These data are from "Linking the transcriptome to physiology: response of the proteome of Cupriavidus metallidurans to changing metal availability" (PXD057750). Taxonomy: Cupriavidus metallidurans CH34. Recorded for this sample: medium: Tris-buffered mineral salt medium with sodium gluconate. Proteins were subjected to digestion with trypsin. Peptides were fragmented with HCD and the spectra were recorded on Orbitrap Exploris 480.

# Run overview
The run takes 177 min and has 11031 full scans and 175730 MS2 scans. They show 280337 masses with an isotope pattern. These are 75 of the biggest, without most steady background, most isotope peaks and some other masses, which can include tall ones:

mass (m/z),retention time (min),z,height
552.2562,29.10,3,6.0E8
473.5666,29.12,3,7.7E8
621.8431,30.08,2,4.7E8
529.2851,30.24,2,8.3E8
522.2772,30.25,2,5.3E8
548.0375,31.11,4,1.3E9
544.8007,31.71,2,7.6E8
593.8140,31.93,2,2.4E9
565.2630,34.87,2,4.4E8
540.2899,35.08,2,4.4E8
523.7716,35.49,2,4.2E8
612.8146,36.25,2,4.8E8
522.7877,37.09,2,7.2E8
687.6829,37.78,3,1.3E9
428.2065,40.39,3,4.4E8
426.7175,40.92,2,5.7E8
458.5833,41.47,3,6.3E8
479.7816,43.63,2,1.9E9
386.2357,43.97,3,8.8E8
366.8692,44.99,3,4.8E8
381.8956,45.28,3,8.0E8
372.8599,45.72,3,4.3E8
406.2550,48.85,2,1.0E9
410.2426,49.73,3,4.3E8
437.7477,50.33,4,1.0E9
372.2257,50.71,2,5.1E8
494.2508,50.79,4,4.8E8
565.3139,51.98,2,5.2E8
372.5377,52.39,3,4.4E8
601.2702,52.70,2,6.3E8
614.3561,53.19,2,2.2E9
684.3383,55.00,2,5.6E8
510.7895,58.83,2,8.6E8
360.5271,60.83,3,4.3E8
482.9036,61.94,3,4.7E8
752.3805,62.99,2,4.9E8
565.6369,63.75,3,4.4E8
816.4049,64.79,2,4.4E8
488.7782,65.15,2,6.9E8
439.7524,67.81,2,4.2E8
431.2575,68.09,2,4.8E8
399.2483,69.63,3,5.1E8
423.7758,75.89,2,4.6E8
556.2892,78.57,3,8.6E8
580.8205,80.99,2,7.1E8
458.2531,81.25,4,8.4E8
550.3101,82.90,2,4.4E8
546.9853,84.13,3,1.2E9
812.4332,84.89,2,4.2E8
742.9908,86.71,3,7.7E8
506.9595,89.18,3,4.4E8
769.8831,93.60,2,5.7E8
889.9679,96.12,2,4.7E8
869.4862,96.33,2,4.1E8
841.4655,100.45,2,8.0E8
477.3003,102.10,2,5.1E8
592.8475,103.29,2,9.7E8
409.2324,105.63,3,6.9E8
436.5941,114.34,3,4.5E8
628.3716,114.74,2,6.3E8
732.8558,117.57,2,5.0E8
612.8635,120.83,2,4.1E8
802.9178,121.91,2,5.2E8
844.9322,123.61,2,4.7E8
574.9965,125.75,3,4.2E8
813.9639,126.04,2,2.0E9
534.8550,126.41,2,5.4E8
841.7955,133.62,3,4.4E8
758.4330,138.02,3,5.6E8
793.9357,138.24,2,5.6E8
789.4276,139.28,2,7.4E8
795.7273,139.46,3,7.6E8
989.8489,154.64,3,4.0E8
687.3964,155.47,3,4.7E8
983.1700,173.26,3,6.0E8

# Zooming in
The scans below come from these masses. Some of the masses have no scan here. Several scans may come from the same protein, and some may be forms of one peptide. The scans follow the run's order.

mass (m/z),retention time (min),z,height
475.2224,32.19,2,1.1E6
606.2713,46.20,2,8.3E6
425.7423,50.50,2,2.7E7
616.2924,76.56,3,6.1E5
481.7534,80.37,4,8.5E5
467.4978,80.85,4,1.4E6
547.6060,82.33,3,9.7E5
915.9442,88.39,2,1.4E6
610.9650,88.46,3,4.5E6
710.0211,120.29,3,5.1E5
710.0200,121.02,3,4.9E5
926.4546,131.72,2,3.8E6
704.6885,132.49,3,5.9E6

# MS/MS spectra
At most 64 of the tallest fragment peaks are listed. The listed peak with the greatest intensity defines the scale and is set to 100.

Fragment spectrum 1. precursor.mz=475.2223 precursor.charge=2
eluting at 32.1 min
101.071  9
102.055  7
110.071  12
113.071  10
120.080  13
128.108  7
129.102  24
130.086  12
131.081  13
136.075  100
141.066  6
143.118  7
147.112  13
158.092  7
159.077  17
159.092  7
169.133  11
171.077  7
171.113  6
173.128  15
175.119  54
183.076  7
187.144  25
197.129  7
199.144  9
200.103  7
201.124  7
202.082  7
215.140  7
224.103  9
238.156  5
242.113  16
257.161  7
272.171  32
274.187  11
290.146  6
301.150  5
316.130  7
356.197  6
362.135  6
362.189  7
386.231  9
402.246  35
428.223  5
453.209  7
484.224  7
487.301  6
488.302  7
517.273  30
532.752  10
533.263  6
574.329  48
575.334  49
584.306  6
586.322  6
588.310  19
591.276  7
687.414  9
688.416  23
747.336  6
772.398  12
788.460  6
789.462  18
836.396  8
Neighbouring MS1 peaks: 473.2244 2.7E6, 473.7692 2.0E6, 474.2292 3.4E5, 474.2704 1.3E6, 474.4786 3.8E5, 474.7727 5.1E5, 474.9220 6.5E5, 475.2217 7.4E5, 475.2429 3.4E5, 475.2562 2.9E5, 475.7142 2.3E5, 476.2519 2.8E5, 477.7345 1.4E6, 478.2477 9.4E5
Assignments: 175.119 = y1 +R, 274.187 = y2 +V, 402.246 = y4 +GA, 517.273 = y5 +D, 588.310 = y6 +A, 362.135 = b3 +(-17.03)-QSY, 158.092 = y1-NH3, 257.161 = y2-NH3, 171.077 = a2, 101.071 = immonium Q, 136.075 = immonium Y
ID: (-17.03)-QSYADGAVR (confidence 0.99)
Source protein: 4-hydroxy-tetrahydrodipicolinate reductase (dapB, Q1LJ29)
Further peaks fit a co-eluting peptide: ASTISNVVR (2+), giving 159.077 = b2, 487.301 = y4, 574.329 = y5, 687.414 = y6, 788.460 = y7

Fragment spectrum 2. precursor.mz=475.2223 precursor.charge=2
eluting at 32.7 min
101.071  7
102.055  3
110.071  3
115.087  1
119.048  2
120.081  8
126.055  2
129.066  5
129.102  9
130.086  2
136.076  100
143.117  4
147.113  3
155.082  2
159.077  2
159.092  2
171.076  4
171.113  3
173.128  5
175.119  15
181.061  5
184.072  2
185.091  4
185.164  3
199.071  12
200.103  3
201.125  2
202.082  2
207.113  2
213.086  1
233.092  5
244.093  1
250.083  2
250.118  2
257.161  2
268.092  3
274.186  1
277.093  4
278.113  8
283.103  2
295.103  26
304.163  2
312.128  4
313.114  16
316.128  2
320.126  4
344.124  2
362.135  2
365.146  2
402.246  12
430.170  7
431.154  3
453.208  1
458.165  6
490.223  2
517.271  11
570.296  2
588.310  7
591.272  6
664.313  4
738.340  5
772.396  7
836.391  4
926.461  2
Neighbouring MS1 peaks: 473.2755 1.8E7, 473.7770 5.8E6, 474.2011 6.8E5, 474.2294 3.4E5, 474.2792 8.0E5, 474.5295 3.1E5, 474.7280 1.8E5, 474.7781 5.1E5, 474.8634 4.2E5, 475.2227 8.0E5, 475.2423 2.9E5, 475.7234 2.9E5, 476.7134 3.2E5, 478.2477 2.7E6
Same precursor as scan 1. Recurring here: that scan's b3, y1, y2, y4, y5 and y6.
Assignments: 175.119 = y1 +R, 274.186 = y2 +V, 402.246 = y4 +GA, 517.271 = y5 +D, 588.310 = y6 +A, 199.071 = b2 +(-17.03)-QS, 362.135 = b3 +Y, 257.161 = y2-NH3, 570.296 = y6-H2O, 181.061 = b2-H2O, 344.124 = b3-H2O, 171.076 = a2, 129.066 = int(GA), 143.117 = int(AV-CO), 171.113 = int(AV), 244.093 = int(ADG), 101.071 = immonium Q, 136.076 = immonium Y
ID: (-17.03)-QSYADGAVR (confidence 0.99)
Source protein: 4-hydroxy-tetrahydrodipicolinate reductase (dapB, Q1LJ29)

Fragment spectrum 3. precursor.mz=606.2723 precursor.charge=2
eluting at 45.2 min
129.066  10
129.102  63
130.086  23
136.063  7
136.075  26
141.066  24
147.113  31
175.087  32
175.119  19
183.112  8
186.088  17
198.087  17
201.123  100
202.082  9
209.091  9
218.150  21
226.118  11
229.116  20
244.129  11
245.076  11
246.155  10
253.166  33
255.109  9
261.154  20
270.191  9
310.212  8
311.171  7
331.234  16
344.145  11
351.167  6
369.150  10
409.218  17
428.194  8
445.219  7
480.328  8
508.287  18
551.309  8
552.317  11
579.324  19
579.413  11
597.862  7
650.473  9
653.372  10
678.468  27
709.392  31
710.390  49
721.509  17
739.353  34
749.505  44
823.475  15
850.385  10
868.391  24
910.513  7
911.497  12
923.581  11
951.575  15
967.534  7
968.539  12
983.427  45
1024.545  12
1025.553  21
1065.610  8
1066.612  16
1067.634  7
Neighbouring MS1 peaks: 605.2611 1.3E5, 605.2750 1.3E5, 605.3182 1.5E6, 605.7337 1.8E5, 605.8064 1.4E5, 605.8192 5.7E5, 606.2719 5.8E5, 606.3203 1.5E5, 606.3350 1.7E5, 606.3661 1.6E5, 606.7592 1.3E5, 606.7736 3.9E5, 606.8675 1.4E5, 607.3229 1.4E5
Assignments: 175.119 = y1 +R, 246.155 = y2 +A, 409.218 = y3 +Y, 508.287 = y4 +V, 579.324 = y5 +A, 739.353 = y6 +C(+57.02), 868.391 = y7 +E, 983.427 = y8 +D, 229.116 = b2 +DL, 344.145 = b3 +D, 850.385 = y7-H2O, 201.123 = a2, 136.075 = immonium Y
ID: DLDEC(+57.02)AVYAR (confidence 0.99)
Source protein: 4-hydroxy-tetrahydrodipicolinate reductase (dapB, Q1LJ29)

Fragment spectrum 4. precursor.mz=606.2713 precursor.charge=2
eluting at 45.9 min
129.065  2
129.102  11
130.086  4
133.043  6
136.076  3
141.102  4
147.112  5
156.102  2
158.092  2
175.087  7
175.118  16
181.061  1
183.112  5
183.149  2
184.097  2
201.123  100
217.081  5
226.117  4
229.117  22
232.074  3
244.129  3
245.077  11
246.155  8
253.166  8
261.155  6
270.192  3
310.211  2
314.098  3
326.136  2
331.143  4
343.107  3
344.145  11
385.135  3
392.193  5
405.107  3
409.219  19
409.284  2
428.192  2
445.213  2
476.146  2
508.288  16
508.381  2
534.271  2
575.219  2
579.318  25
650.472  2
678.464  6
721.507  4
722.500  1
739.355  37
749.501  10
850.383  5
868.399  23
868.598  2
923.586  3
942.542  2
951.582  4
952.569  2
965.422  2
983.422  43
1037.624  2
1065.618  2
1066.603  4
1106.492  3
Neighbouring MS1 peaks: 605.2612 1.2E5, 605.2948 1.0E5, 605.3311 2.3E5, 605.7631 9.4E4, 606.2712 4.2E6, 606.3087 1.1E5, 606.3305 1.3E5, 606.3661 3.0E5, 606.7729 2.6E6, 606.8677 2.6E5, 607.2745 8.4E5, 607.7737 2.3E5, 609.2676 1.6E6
The same precursor as scan 3. Shared peaks include that scan's y1, y2, y3, y4, y5, y6, y7 and y8.
Assignments: 175.118 = y1 +R, 246.155 = y2 +A, 409.219 = y3 +Y, 508.288 = y4 +V, 579.318 = y5 +A, 739.355 = y6 +C(+57.02), 868.399 = y7 +E, 983.422 = y8 +D, 229.117 = b2 +DL, 344.145 = b3 +D, 158.092 = y1-NH3, 392.193 = y3-NH3, 850.383 = y7-H2O, 965.422 = y8-H2O, 326.136 = b3-H2O, 201.123 = a2, 217.081 = int(DE-CO), 232.074 = int(C(+57.02)A), 245.077 = int(DE), 331.143 = int(C(+57.02)AV), 405.107 = int(DEC(+57.02)), 476.146 = int(DEC(+57.02)A), 133.043 = immonium C(cam), 136.076 = immonium Y
ID: DLDEC(+57.02)AVYAR (confidence 0.99)
Source protein: 4-hydroxy-tetrahydrodipicolinate reductase (dapB, Q1LJ29)

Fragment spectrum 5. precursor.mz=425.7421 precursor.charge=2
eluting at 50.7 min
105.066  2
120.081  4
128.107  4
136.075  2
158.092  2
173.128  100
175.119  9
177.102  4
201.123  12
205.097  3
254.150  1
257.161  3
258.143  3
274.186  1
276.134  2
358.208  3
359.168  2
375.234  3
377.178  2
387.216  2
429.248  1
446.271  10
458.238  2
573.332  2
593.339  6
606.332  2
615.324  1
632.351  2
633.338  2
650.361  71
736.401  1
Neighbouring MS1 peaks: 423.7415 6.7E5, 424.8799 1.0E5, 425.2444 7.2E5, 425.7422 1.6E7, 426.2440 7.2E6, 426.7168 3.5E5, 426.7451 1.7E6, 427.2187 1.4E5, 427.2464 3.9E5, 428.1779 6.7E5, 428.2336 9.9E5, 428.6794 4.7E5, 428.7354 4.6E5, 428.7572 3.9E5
Assignments: 175.119 = y1 +R, 274.186 = y2 +V, 375.234 = y3 +T, 446.271 = y4 +A, 593.339 = y5 +F, 650.361 = y6 +G, 201.123 = b2 +SI, 258.143 = b3 +G, 158.092 = y1-NH3, 257.161 = y2-NH3, 358.208 = y3-NH3, 429.248 = y4-NH3, 632.351 = y6-H2O, 633.338 = y6-NH3, 458.238 = b5-H2O, 173.128 = a2, 177.102 = int(GF-CO), 205.097 = int(GF), 276.134 = int(GFA), 377.178 = int(GFAT), 120.081 = immonium F
ID: SIGFATVR (confidence 0.99)
Source protein: 4-hydroxy-tetrahydrodipicolinate reductase (dapB, Q1LJ29)

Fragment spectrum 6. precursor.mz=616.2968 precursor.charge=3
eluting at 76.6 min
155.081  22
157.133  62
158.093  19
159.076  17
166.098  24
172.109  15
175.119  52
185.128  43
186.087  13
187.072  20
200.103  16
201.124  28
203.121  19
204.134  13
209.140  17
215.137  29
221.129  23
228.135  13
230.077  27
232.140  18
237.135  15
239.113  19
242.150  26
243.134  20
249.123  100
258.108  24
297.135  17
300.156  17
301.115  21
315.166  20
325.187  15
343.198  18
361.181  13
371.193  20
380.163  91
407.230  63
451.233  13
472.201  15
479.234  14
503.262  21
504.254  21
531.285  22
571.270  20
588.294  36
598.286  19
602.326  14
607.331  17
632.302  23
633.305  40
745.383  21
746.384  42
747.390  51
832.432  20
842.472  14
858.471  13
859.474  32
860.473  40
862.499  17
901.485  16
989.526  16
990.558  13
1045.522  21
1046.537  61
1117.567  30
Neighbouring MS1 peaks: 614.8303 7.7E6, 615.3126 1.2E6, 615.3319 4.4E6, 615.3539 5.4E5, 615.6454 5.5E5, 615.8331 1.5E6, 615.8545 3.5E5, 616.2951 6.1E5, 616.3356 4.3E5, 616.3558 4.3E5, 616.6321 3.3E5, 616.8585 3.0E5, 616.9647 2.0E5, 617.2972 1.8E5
Assignments: 175.119 = y1 +R, 361.181 = y3 +GE, 531.285 = y5 +GI, 602.326 = y6 +A, 230.077 = b3 +GGD, 158.093 = y1-NH3, 832.432 = y8-CH4SO
ID: GGDIVGDHTVM(+15.99)FAGIGER (confidence 0.90)
Source protein: 4-hydroxy-tetrahydrodipicolinate reductase (dapB, Q1LJ29)
Further peaks fit a co-eluting peptide: LAGELLEAAEGR (2+), giving 185.128 = b2, 232.140 = y2, 242.150 = b3, 371.193 = b4, 632.302 = y6, 745.383 = y7, 858.471 = y8

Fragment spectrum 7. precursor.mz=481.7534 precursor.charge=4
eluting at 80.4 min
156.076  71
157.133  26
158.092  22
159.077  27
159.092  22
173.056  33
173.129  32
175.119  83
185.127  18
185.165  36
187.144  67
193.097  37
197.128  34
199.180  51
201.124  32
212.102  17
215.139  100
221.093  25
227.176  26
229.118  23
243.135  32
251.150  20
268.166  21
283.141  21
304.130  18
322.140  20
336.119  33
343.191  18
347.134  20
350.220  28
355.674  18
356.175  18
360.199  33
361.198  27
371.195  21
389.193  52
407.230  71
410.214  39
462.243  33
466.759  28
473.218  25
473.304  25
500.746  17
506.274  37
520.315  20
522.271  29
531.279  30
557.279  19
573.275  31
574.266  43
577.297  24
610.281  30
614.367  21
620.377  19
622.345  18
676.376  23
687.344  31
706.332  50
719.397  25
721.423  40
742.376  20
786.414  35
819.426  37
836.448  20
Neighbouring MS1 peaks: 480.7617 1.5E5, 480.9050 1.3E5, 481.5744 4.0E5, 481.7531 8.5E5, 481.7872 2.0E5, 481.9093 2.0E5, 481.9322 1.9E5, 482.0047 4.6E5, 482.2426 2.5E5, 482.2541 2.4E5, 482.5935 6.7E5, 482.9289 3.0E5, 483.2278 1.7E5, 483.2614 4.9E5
Assignments: 175.119 = y1 +R, 577.297 = y4 +AHH(+57.02), 706.332 = y5 +E, 819.426 = y6 +I, 410.214 = y6^2, 466.759 = y7^2 +I, 531.279 = y8^2 +E, 227.176 = b2 +LL, 158.092 = y1-NH3, 522.271 = y8-H2O^2, 199.180 = a2, 304.130 = int(TGY-H2O), 322.140 = int(TGY), 336.119 = int(GYD)
ID: LLSTGYDIEIIEAHH(+57.02)R (confidence 0.20); or LLSTGYDIEIIEAH(+57.02)HR (confidence 0.20)
Source protein: 4-hydroxy-tetrahydrodipicolinate reductase (dapB, Q1LJ29), if the peptide is right

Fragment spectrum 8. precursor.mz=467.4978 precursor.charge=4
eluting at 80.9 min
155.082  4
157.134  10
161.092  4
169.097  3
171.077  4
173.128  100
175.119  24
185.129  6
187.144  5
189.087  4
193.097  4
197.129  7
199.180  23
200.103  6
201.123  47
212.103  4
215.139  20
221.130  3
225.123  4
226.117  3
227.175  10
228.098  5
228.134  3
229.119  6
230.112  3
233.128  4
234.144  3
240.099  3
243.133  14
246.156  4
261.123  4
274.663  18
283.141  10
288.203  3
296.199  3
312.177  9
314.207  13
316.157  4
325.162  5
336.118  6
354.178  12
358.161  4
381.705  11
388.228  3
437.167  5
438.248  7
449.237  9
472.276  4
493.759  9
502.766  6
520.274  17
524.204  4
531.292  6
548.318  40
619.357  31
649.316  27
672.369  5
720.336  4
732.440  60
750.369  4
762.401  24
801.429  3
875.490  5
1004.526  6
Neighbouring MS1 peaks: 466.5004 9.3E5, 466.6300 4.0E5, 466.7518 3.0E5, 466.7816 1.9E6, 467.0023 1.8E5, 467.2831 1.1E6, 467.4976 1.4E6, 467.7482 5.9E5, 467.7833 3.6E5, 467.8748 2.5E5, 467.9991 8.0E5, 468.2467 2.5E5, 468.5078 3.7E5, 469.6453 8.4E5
Assignments: 175.119 = y1 +R, 312.177 = y2 +H, 449.237 = y3 +H, 225.123 = y3^2, 520.274 = y4 +A, 649.316 = y5 +E, 325.162 = y5^2, 762.401 = y6 +I, 381.705 = y6^2, 875.490 = y7 +I, 438.248 = y7^2, 1004.526 = y8 +E, 502.766 = y8^2, 227.175 = b2 +LL, 314.207 = b3 +S, 472.276 = b5 +TG, 750.369 = b7 +YD, 316.157 = y5-H2O^2, 493.759 = y8-H2O^2, 296.199 = b3-H2O, 199.180 = a2, 336.118 = int(GYD), 358.161 = int(DIE), 437.167 = int(TGYD)
ID: LLSTGYDIEIIEAHHR (confidence 0.99)
Source protein: 4-hydroxy-tetrahydrodipicolinate reductase (dapB, Q1LJ29)

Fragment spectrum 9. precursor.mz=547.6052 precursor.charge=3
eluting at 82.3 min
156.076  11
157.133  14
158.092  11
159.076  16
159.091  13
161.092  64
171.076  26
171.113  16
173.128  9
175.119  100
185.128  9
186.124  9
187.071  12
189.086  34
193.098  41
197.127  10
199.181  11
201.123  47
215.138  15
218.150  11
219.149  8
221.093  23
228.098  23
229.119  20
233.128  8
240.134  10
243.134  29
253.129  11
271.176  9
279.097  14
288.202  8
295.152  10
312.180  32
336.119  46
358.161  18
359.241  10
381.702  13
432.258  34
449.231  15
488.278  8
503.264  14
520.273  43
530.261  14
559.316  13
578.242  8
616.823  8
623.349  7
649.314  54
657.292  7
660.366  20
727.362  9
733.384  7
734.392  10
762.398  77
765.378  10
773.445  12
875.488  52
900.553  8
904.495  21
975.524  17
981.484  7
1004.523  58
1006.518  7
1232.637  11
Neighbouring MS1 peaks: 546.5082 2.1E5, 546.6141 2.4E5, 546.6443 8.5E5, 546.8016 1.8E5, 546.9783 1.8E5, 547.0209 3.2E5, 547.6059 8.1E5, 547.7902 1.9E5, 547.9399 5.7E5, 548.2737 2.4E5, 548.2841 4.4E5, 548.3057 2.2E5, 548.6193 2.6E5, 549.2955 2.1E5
Compared with scan 8, this peptide measures about 226.17 Da lighter. Recurring here: scan 8's y2, y3, y4, y5, y6, y6^2, y7 and y8.
Assignments: 175.119 = y1 +R, 312.180 = y2 +H, 449.231 = y3 +H, 520.273 = y4 +A, 649.314 = y5 +E, 762.398 = y6 +I, 381.702 = y6^2, 875.488 = y7 +I, 1004.523 = y8 +E, 559.316 = y9^2 +I, 1232.637 = y10 +D, 616.823 = y10^2, 189.086 = b2 +ST, 158.092 = y1-NH3, 295.152 = y2-NH3, 171.076 = b2-H2O, 228.098 = b3-H2O, 161.092 = a2, 159.076 = int(TG), 193.098 = int(GY-CO), 201.123 = int(DI-CO), 215.138 = int(IE-CO), 221.093 = int(GY), 229.119 = int(DI), 243.134 = int(IE), 279.097 = int(YD), 336.119 = int(GYD), 358.161 = int(DIE)
ID: STGYDIEIIEAHHR (confidence 0.99)
Source protein: 4-hydroxy-tetrahydrodipicolinate reductase (dapB, Q1LJ29)

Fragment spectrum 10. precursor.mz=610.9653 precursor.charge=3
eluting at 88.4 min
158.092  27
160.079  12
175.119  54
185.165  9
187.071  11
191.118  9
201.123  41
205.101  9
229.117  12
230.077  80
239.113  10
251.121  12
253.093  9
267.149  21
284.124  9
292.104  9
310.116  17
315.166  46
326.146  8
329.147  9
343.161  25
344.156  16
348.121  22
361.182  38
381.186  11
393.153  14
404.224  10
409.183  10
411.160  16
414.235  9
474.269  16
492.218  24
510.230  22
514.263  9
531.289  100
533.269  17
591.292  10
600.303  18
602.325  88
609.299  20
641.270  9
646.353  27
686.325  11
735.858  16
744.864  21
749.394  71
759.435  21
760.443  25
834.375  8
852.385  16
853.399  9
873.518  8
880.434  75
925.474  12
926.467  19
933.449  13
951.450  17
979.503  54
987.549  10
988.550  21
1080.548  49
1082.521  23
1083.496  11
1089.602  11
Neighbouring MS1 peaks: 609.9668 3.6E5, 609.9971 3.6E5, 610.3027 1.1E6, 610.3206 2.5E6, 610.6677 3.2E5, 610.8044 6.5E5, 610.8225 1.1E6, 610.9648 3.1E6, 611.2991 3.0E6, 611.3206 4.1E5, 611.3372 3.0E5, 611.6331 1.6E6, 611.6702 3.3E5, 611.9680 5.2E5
Relative to scan 6, this peptide measures about 15.99 Da lighter. Recurring here: scan 6's b3, y1, y3, y5 and y6.
Assignments: 175.119 = y1 +R, 361.182 = y3 +GE, 474.269 = y4 +I, 531.289 = y5 +G, 602.325 = y6 +A, 749.394 = y7 +F, 880.434 = y8 +M, 979.503 = y9 +V, 1080.548 = y10 +T, 744.864 = y14^2, 230.077 = b3 +GGD, 343.161 = b4 +I, 852.385 = b9, 951.450 = b10 +V, 735.858 = b15^2, 158.092 = y1-NH3, 344.156 = y3-NH3, 514.263 = y5-NH3, 600.303 = y11-H2O^2, 686.325 = y13-H2O^2, 834.375 = b9-H2O, 933.449 = b10-H2O, 315.166 = a4, 187.071 = int(GE), 201.123 = int(TV), 229.117 = int(DI), 239.113 = int(HT), 253.093 = int(DH), 310.116 = int(GDH), 409.183 = int(VGDH), 411.160 = int(GDHT)
ID: GGDIVGDHTVMFAGIGER (confidence 0.99)
Source protein: 4-hydroxy-tetrahydrodipicolinate reductase (dapB, Q1LJ29)
Further peaks fit a co-eluting peptide: MTDLLLEAASR (2+), giving 348.121 = b3, 404.224 = y4, 533.269 = y5, 646.353 = y6, 759.435 = y7, 987.549 = y9

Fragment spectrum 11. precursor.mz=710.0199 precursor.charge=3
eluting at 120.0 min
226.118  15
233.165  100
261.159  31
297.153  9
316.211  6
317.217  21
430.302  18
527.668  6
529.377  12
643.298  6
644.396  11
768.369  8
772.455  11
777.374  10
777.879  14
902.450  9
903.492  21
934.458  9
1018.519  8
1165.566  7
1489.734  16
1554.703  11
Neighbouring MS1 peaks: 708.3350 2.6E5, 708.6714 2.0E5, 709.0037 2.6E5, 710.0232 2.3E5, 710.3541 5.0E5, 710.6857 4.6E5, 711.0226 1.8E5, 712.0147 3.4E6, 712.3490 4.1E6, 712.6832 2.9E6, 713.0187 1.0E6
Assignments: 317.217 = y3 +GLK, 430.302 = y4 +L, 644.396 = y6 +DV, 772.455 = y7 +Q, 903.492 = y8 +M, 1018.519 = y9 +D, 777.374 = y14^2, 934.458 = y17^2 +ADK, 261.159 = b2 +FL, 1489.734 = y14-CH4SO, 768.369 = y14-H2O^2, 902.450 = y17-CH4SO^2, 233.165 = a2, 777.879 = y14^2 iso1
ID: FLADKPSGM(+15.99)FDMQDVLGLK (confidence 0.99)
Source protein: 4-hydroxy-tetrahydrodipicolinate reductase (dapB, Q1LJ29)

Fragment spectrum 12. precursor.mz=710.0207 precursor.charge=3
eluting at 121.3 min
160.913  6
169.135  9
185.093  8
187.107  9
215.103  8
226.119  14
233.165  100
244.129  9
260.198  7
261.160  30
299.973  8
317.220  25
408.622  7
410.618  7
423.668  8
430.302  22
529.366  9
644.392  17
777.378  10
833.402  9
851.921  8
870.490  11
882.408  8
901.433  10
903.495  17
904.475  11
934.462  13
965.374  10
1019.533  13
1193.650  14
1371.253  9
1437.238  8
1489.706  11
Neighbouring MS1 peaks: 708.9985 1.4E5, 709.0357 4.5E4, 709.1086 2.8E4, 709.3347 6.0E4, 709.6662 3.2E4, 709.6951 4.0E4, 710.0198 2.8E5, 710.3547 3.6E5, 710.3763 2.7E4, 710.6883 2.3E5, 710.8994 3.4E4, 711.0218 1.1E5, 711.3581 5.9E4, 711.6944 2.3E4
The same precursor as scan 11. The peaks in common include scan 11's b2, y3, y4, y6, y8, y14^2 and y17^2.
Assignments: 260.198 = y2 +LK, 317.220 = y3 +G, 430.302 = y4 +L, 529.366 = y5 +V, 644.392 = y6 +D, 903.495 = y8 +MQ, 777.378 = y14^2, 934.462 = y17^2 +ADK, 261.160 = b2 +FL, 233.165 = a2, 185.093 = int(PS), 187.107 = int(DV-CO), 215.103 = int(DV), 244.129 = int(DK)
ID: FLADKPSGM(+15.99)FDMQDVLGLK (confidence 0.90)
Source protein: 4-hydroxy-tetrahydrodipicolinate reductase (dapB, Q1LJ29)

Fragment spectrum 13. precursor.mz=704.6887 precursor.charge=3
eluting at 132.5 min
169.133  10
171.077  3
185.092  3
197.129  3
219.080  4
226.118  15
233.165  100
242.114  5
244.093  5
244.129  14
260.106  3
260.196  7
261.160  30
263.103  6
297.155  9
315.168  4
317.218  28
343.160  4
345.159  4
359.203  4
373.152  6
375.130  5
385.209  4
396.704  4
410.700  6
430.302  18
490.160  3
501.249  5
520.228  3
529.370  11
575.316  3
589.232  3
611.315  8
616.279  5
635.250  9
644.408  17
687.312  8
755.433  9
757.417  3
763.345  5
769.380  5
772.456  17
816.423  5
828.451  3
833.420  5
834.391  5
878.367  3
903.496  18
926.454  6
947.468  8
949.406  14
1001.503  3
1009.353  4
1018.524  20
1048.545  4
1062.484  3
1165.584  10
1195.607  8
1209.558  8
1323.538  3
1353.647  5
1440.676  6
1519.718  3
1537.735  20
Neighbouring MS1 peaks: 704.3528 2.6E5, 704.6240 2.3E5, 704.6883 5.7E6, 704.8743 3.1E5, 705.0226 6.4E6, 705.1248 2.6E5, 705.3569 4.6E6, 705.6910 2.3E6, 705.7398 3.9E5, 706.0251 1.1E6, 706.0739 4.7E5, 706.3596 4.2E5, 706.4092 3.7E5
Relative to scan 11, this peptide measures about 15.99 Da lighter. Recurring here: that scan's b2, y3, y4, y7, y8 and y9. Shifted by that mass, divided by the ion's charge: scan 11's y14^2 to 769.380, y17^2 to 926.454.
Assignments: 260.196 = y2 +LK, 317.218 = y3 +G, 430.302 = y4 +L, 529.370 = y5 +V, 772.456 = y7 +QD, 903.496 = y8 +M, 1018.524 = y9 +D, 1165.584 = y10 +F, 1353.647 = y12 +GM, 1440.676 = y13 +S, 1537.735 = y14 +P, 769.380 = y14^2, 833.420 = y15^2 +K, 926.454 = y17^2 +AD, 261.160 = b2 +FL, 575.316 = b5 +ADK, 816.423 = b8 +PSG, 947.468 = b9 +M, 1209.558 = b11 +FD, 755.433 = y7-NH3, 1001.503 = y9-NH3, 501.249 = y9-NH3^2, 1519.718 = y14-H2O, 233.165 = a2, 185.092 = int(PS), 242.114 = int(PSG), 244.093 = int(QD), 244.129 = int(DK), 260.106 = int(MQ), 263.103 = int(FD), 315.168 = int(ADK), 343.160 = int(QDV), 373.152 = int(PSGM), 375.130 = int(DMQ), 385.209 = int(DVLG), 490.160 = int(DMQD), 635.250 = int(PSGMFD)
ID: FLADKPSGMFDMQDVLGLK (confidence 0.99)
Source protein: 4-hydroxy-tetrahydrodipicolinate reductase (dapB, Q1LJ29)

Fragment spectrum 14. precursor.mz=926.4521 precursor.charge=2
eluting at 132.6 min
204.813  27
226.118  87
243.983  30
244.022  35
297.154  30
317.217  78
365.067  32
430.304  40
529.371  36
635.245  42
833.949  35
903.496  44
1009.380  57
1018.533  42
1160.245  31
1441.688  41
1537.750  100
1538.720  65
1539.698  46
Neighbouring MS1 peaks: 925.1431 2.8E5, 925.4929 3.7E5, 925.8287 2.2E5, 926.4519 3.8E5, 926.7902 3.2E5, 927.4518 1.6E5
Compared with scan 13, this peptide measures about 260.15 Da lighter. Recurring here: scan 13's y3, y4, y5, y8, y9 and y14.
Assignments: 317.217 = y3 +GLK, 430.304 = y4 +L, 529.371 = y5 +V, 903.496 = y8 +MQD, 1018.533 = y9 +D, 1537.750 = y14, 297.154 = b3-H2O
ID: ADKPSGMFDMQDVLGLK (confidence 0.90)
Source protein: 4-hydroxy-tetrahydrodipicolinate reductase (dapB, Q1LJ29)

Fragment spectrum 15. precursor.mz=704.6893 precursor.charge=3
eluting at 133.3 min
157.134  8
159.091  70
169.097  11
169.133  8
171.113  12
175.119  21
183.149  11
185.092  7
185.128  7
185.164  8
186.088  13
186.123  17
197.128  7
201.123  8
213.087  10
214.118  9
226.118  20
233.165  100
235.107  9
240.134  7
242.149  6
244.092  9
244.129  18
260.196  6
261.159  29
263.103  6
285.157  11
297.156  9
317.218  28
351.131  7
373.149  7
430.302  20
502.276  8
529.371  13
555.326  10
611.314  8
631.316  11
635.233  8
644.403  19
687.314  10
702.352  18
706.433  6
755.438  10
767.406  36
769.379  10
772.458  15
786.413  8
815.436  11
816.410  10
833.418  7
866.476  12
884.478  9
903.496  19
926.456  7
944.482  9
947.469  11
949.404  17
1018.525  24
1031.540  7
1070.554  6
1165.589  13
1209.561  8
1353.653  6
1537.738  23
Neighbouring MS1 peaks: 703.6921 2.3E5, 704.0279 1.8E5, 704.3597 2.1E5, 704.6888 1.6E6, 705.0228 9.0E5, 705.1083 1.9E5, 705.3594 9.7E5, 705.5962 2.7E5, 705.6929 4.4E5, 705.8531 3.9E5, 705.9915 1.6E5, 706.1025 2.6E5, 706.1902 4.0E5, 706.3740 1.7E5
Same precursor as scan 13. The peaks in common include that scan's y8, y9, y10, y12, y14, y14^2, y15^2 and y17^2.
Assignments: 260.196 = y2 +LK, 317.218 = y3 +G, 430.302 = y4 +L, 529.371 = y5 +V, 644.403 = y6 +D, 772.458 = y7 +Q, 903.496 = y8 +M, 1018.525 = y9 +D, 1165.589 = y10 +F, 1353.653 = y12 +GM, 1537.738 = y14 +PS, 769.379 = y14^2, 833.418 = y15^2 +K, 926.456 = y17^2 +AD, 261.159 = b2 +FL, 947.469 = b9, 1209.561 = b11 +FD, 755.438 = y7-NH3, 233.165 = a2, 157.134 = int(LA-CO), 171.113 = int(LG), 185.092 = int(PS), 185.128 = int(LA), 235.107 = int(FD-CO), 244.092 = int(QD), 244.129 = int(DK), 263.103 = int(FD)
ID: FLADKPSGMFDMQDVLGLK (confidence 0.99)
Source protein: 4-hydroxy-tetrahydrodipicolinate reductase (dapB, Q1LJ29)

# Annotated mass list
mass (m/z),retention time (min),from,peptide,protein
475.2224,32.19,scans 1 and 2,(-17.03)-QSYADGAVR,dapB
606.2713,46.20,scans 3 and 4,DLDEC(+57.02)AVYAR,dapB
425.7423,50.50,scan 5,SIGFATVR,dapB
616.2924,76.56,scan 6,GGDIVGDHTVM(+15.99)FAGIGER,dapB
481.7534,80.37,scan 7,LLSTGYDIEIIEAHH(+57.02)R (only a guess),"dapB, if the peptide is right"
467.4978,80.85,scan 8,LLSTGYDIEIIEAHHR,dapB
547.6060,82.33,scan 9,STGYDIEIIEAHHR,dapB
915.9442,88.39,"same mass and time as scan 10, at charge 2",GGDIVGDHTVMFAGIGER,dapB
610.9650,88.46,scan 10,GGDIVGDHTVMFAGIGER,dapB
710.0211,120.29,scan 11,FLADKPSGM(+15.99)FDMQDVLGLK,dapB
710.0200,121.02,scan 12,FLADKPSGM(+15.99)FDMQDVLGLK,dapB
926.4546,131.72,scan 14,ADKPSGMFDMQDVLGLK,dapB
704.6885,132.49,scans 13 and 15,FLADKPSGMFDMQDVLGLK,dapB

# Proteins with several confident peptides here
- Scans 1, 2, 3, 4, 5, 6, 8, 9, 10, 11, 12, 13, 14 and 15: 8 peptides of 4-hydroxy-tetrahydrodipicolinate reductase (dapB, Q1LJ29). These scans cover residues 140-155, 179-188, 199-224, 235-243 and 247-265 of its 265 residues. Scan 7 may belong here too.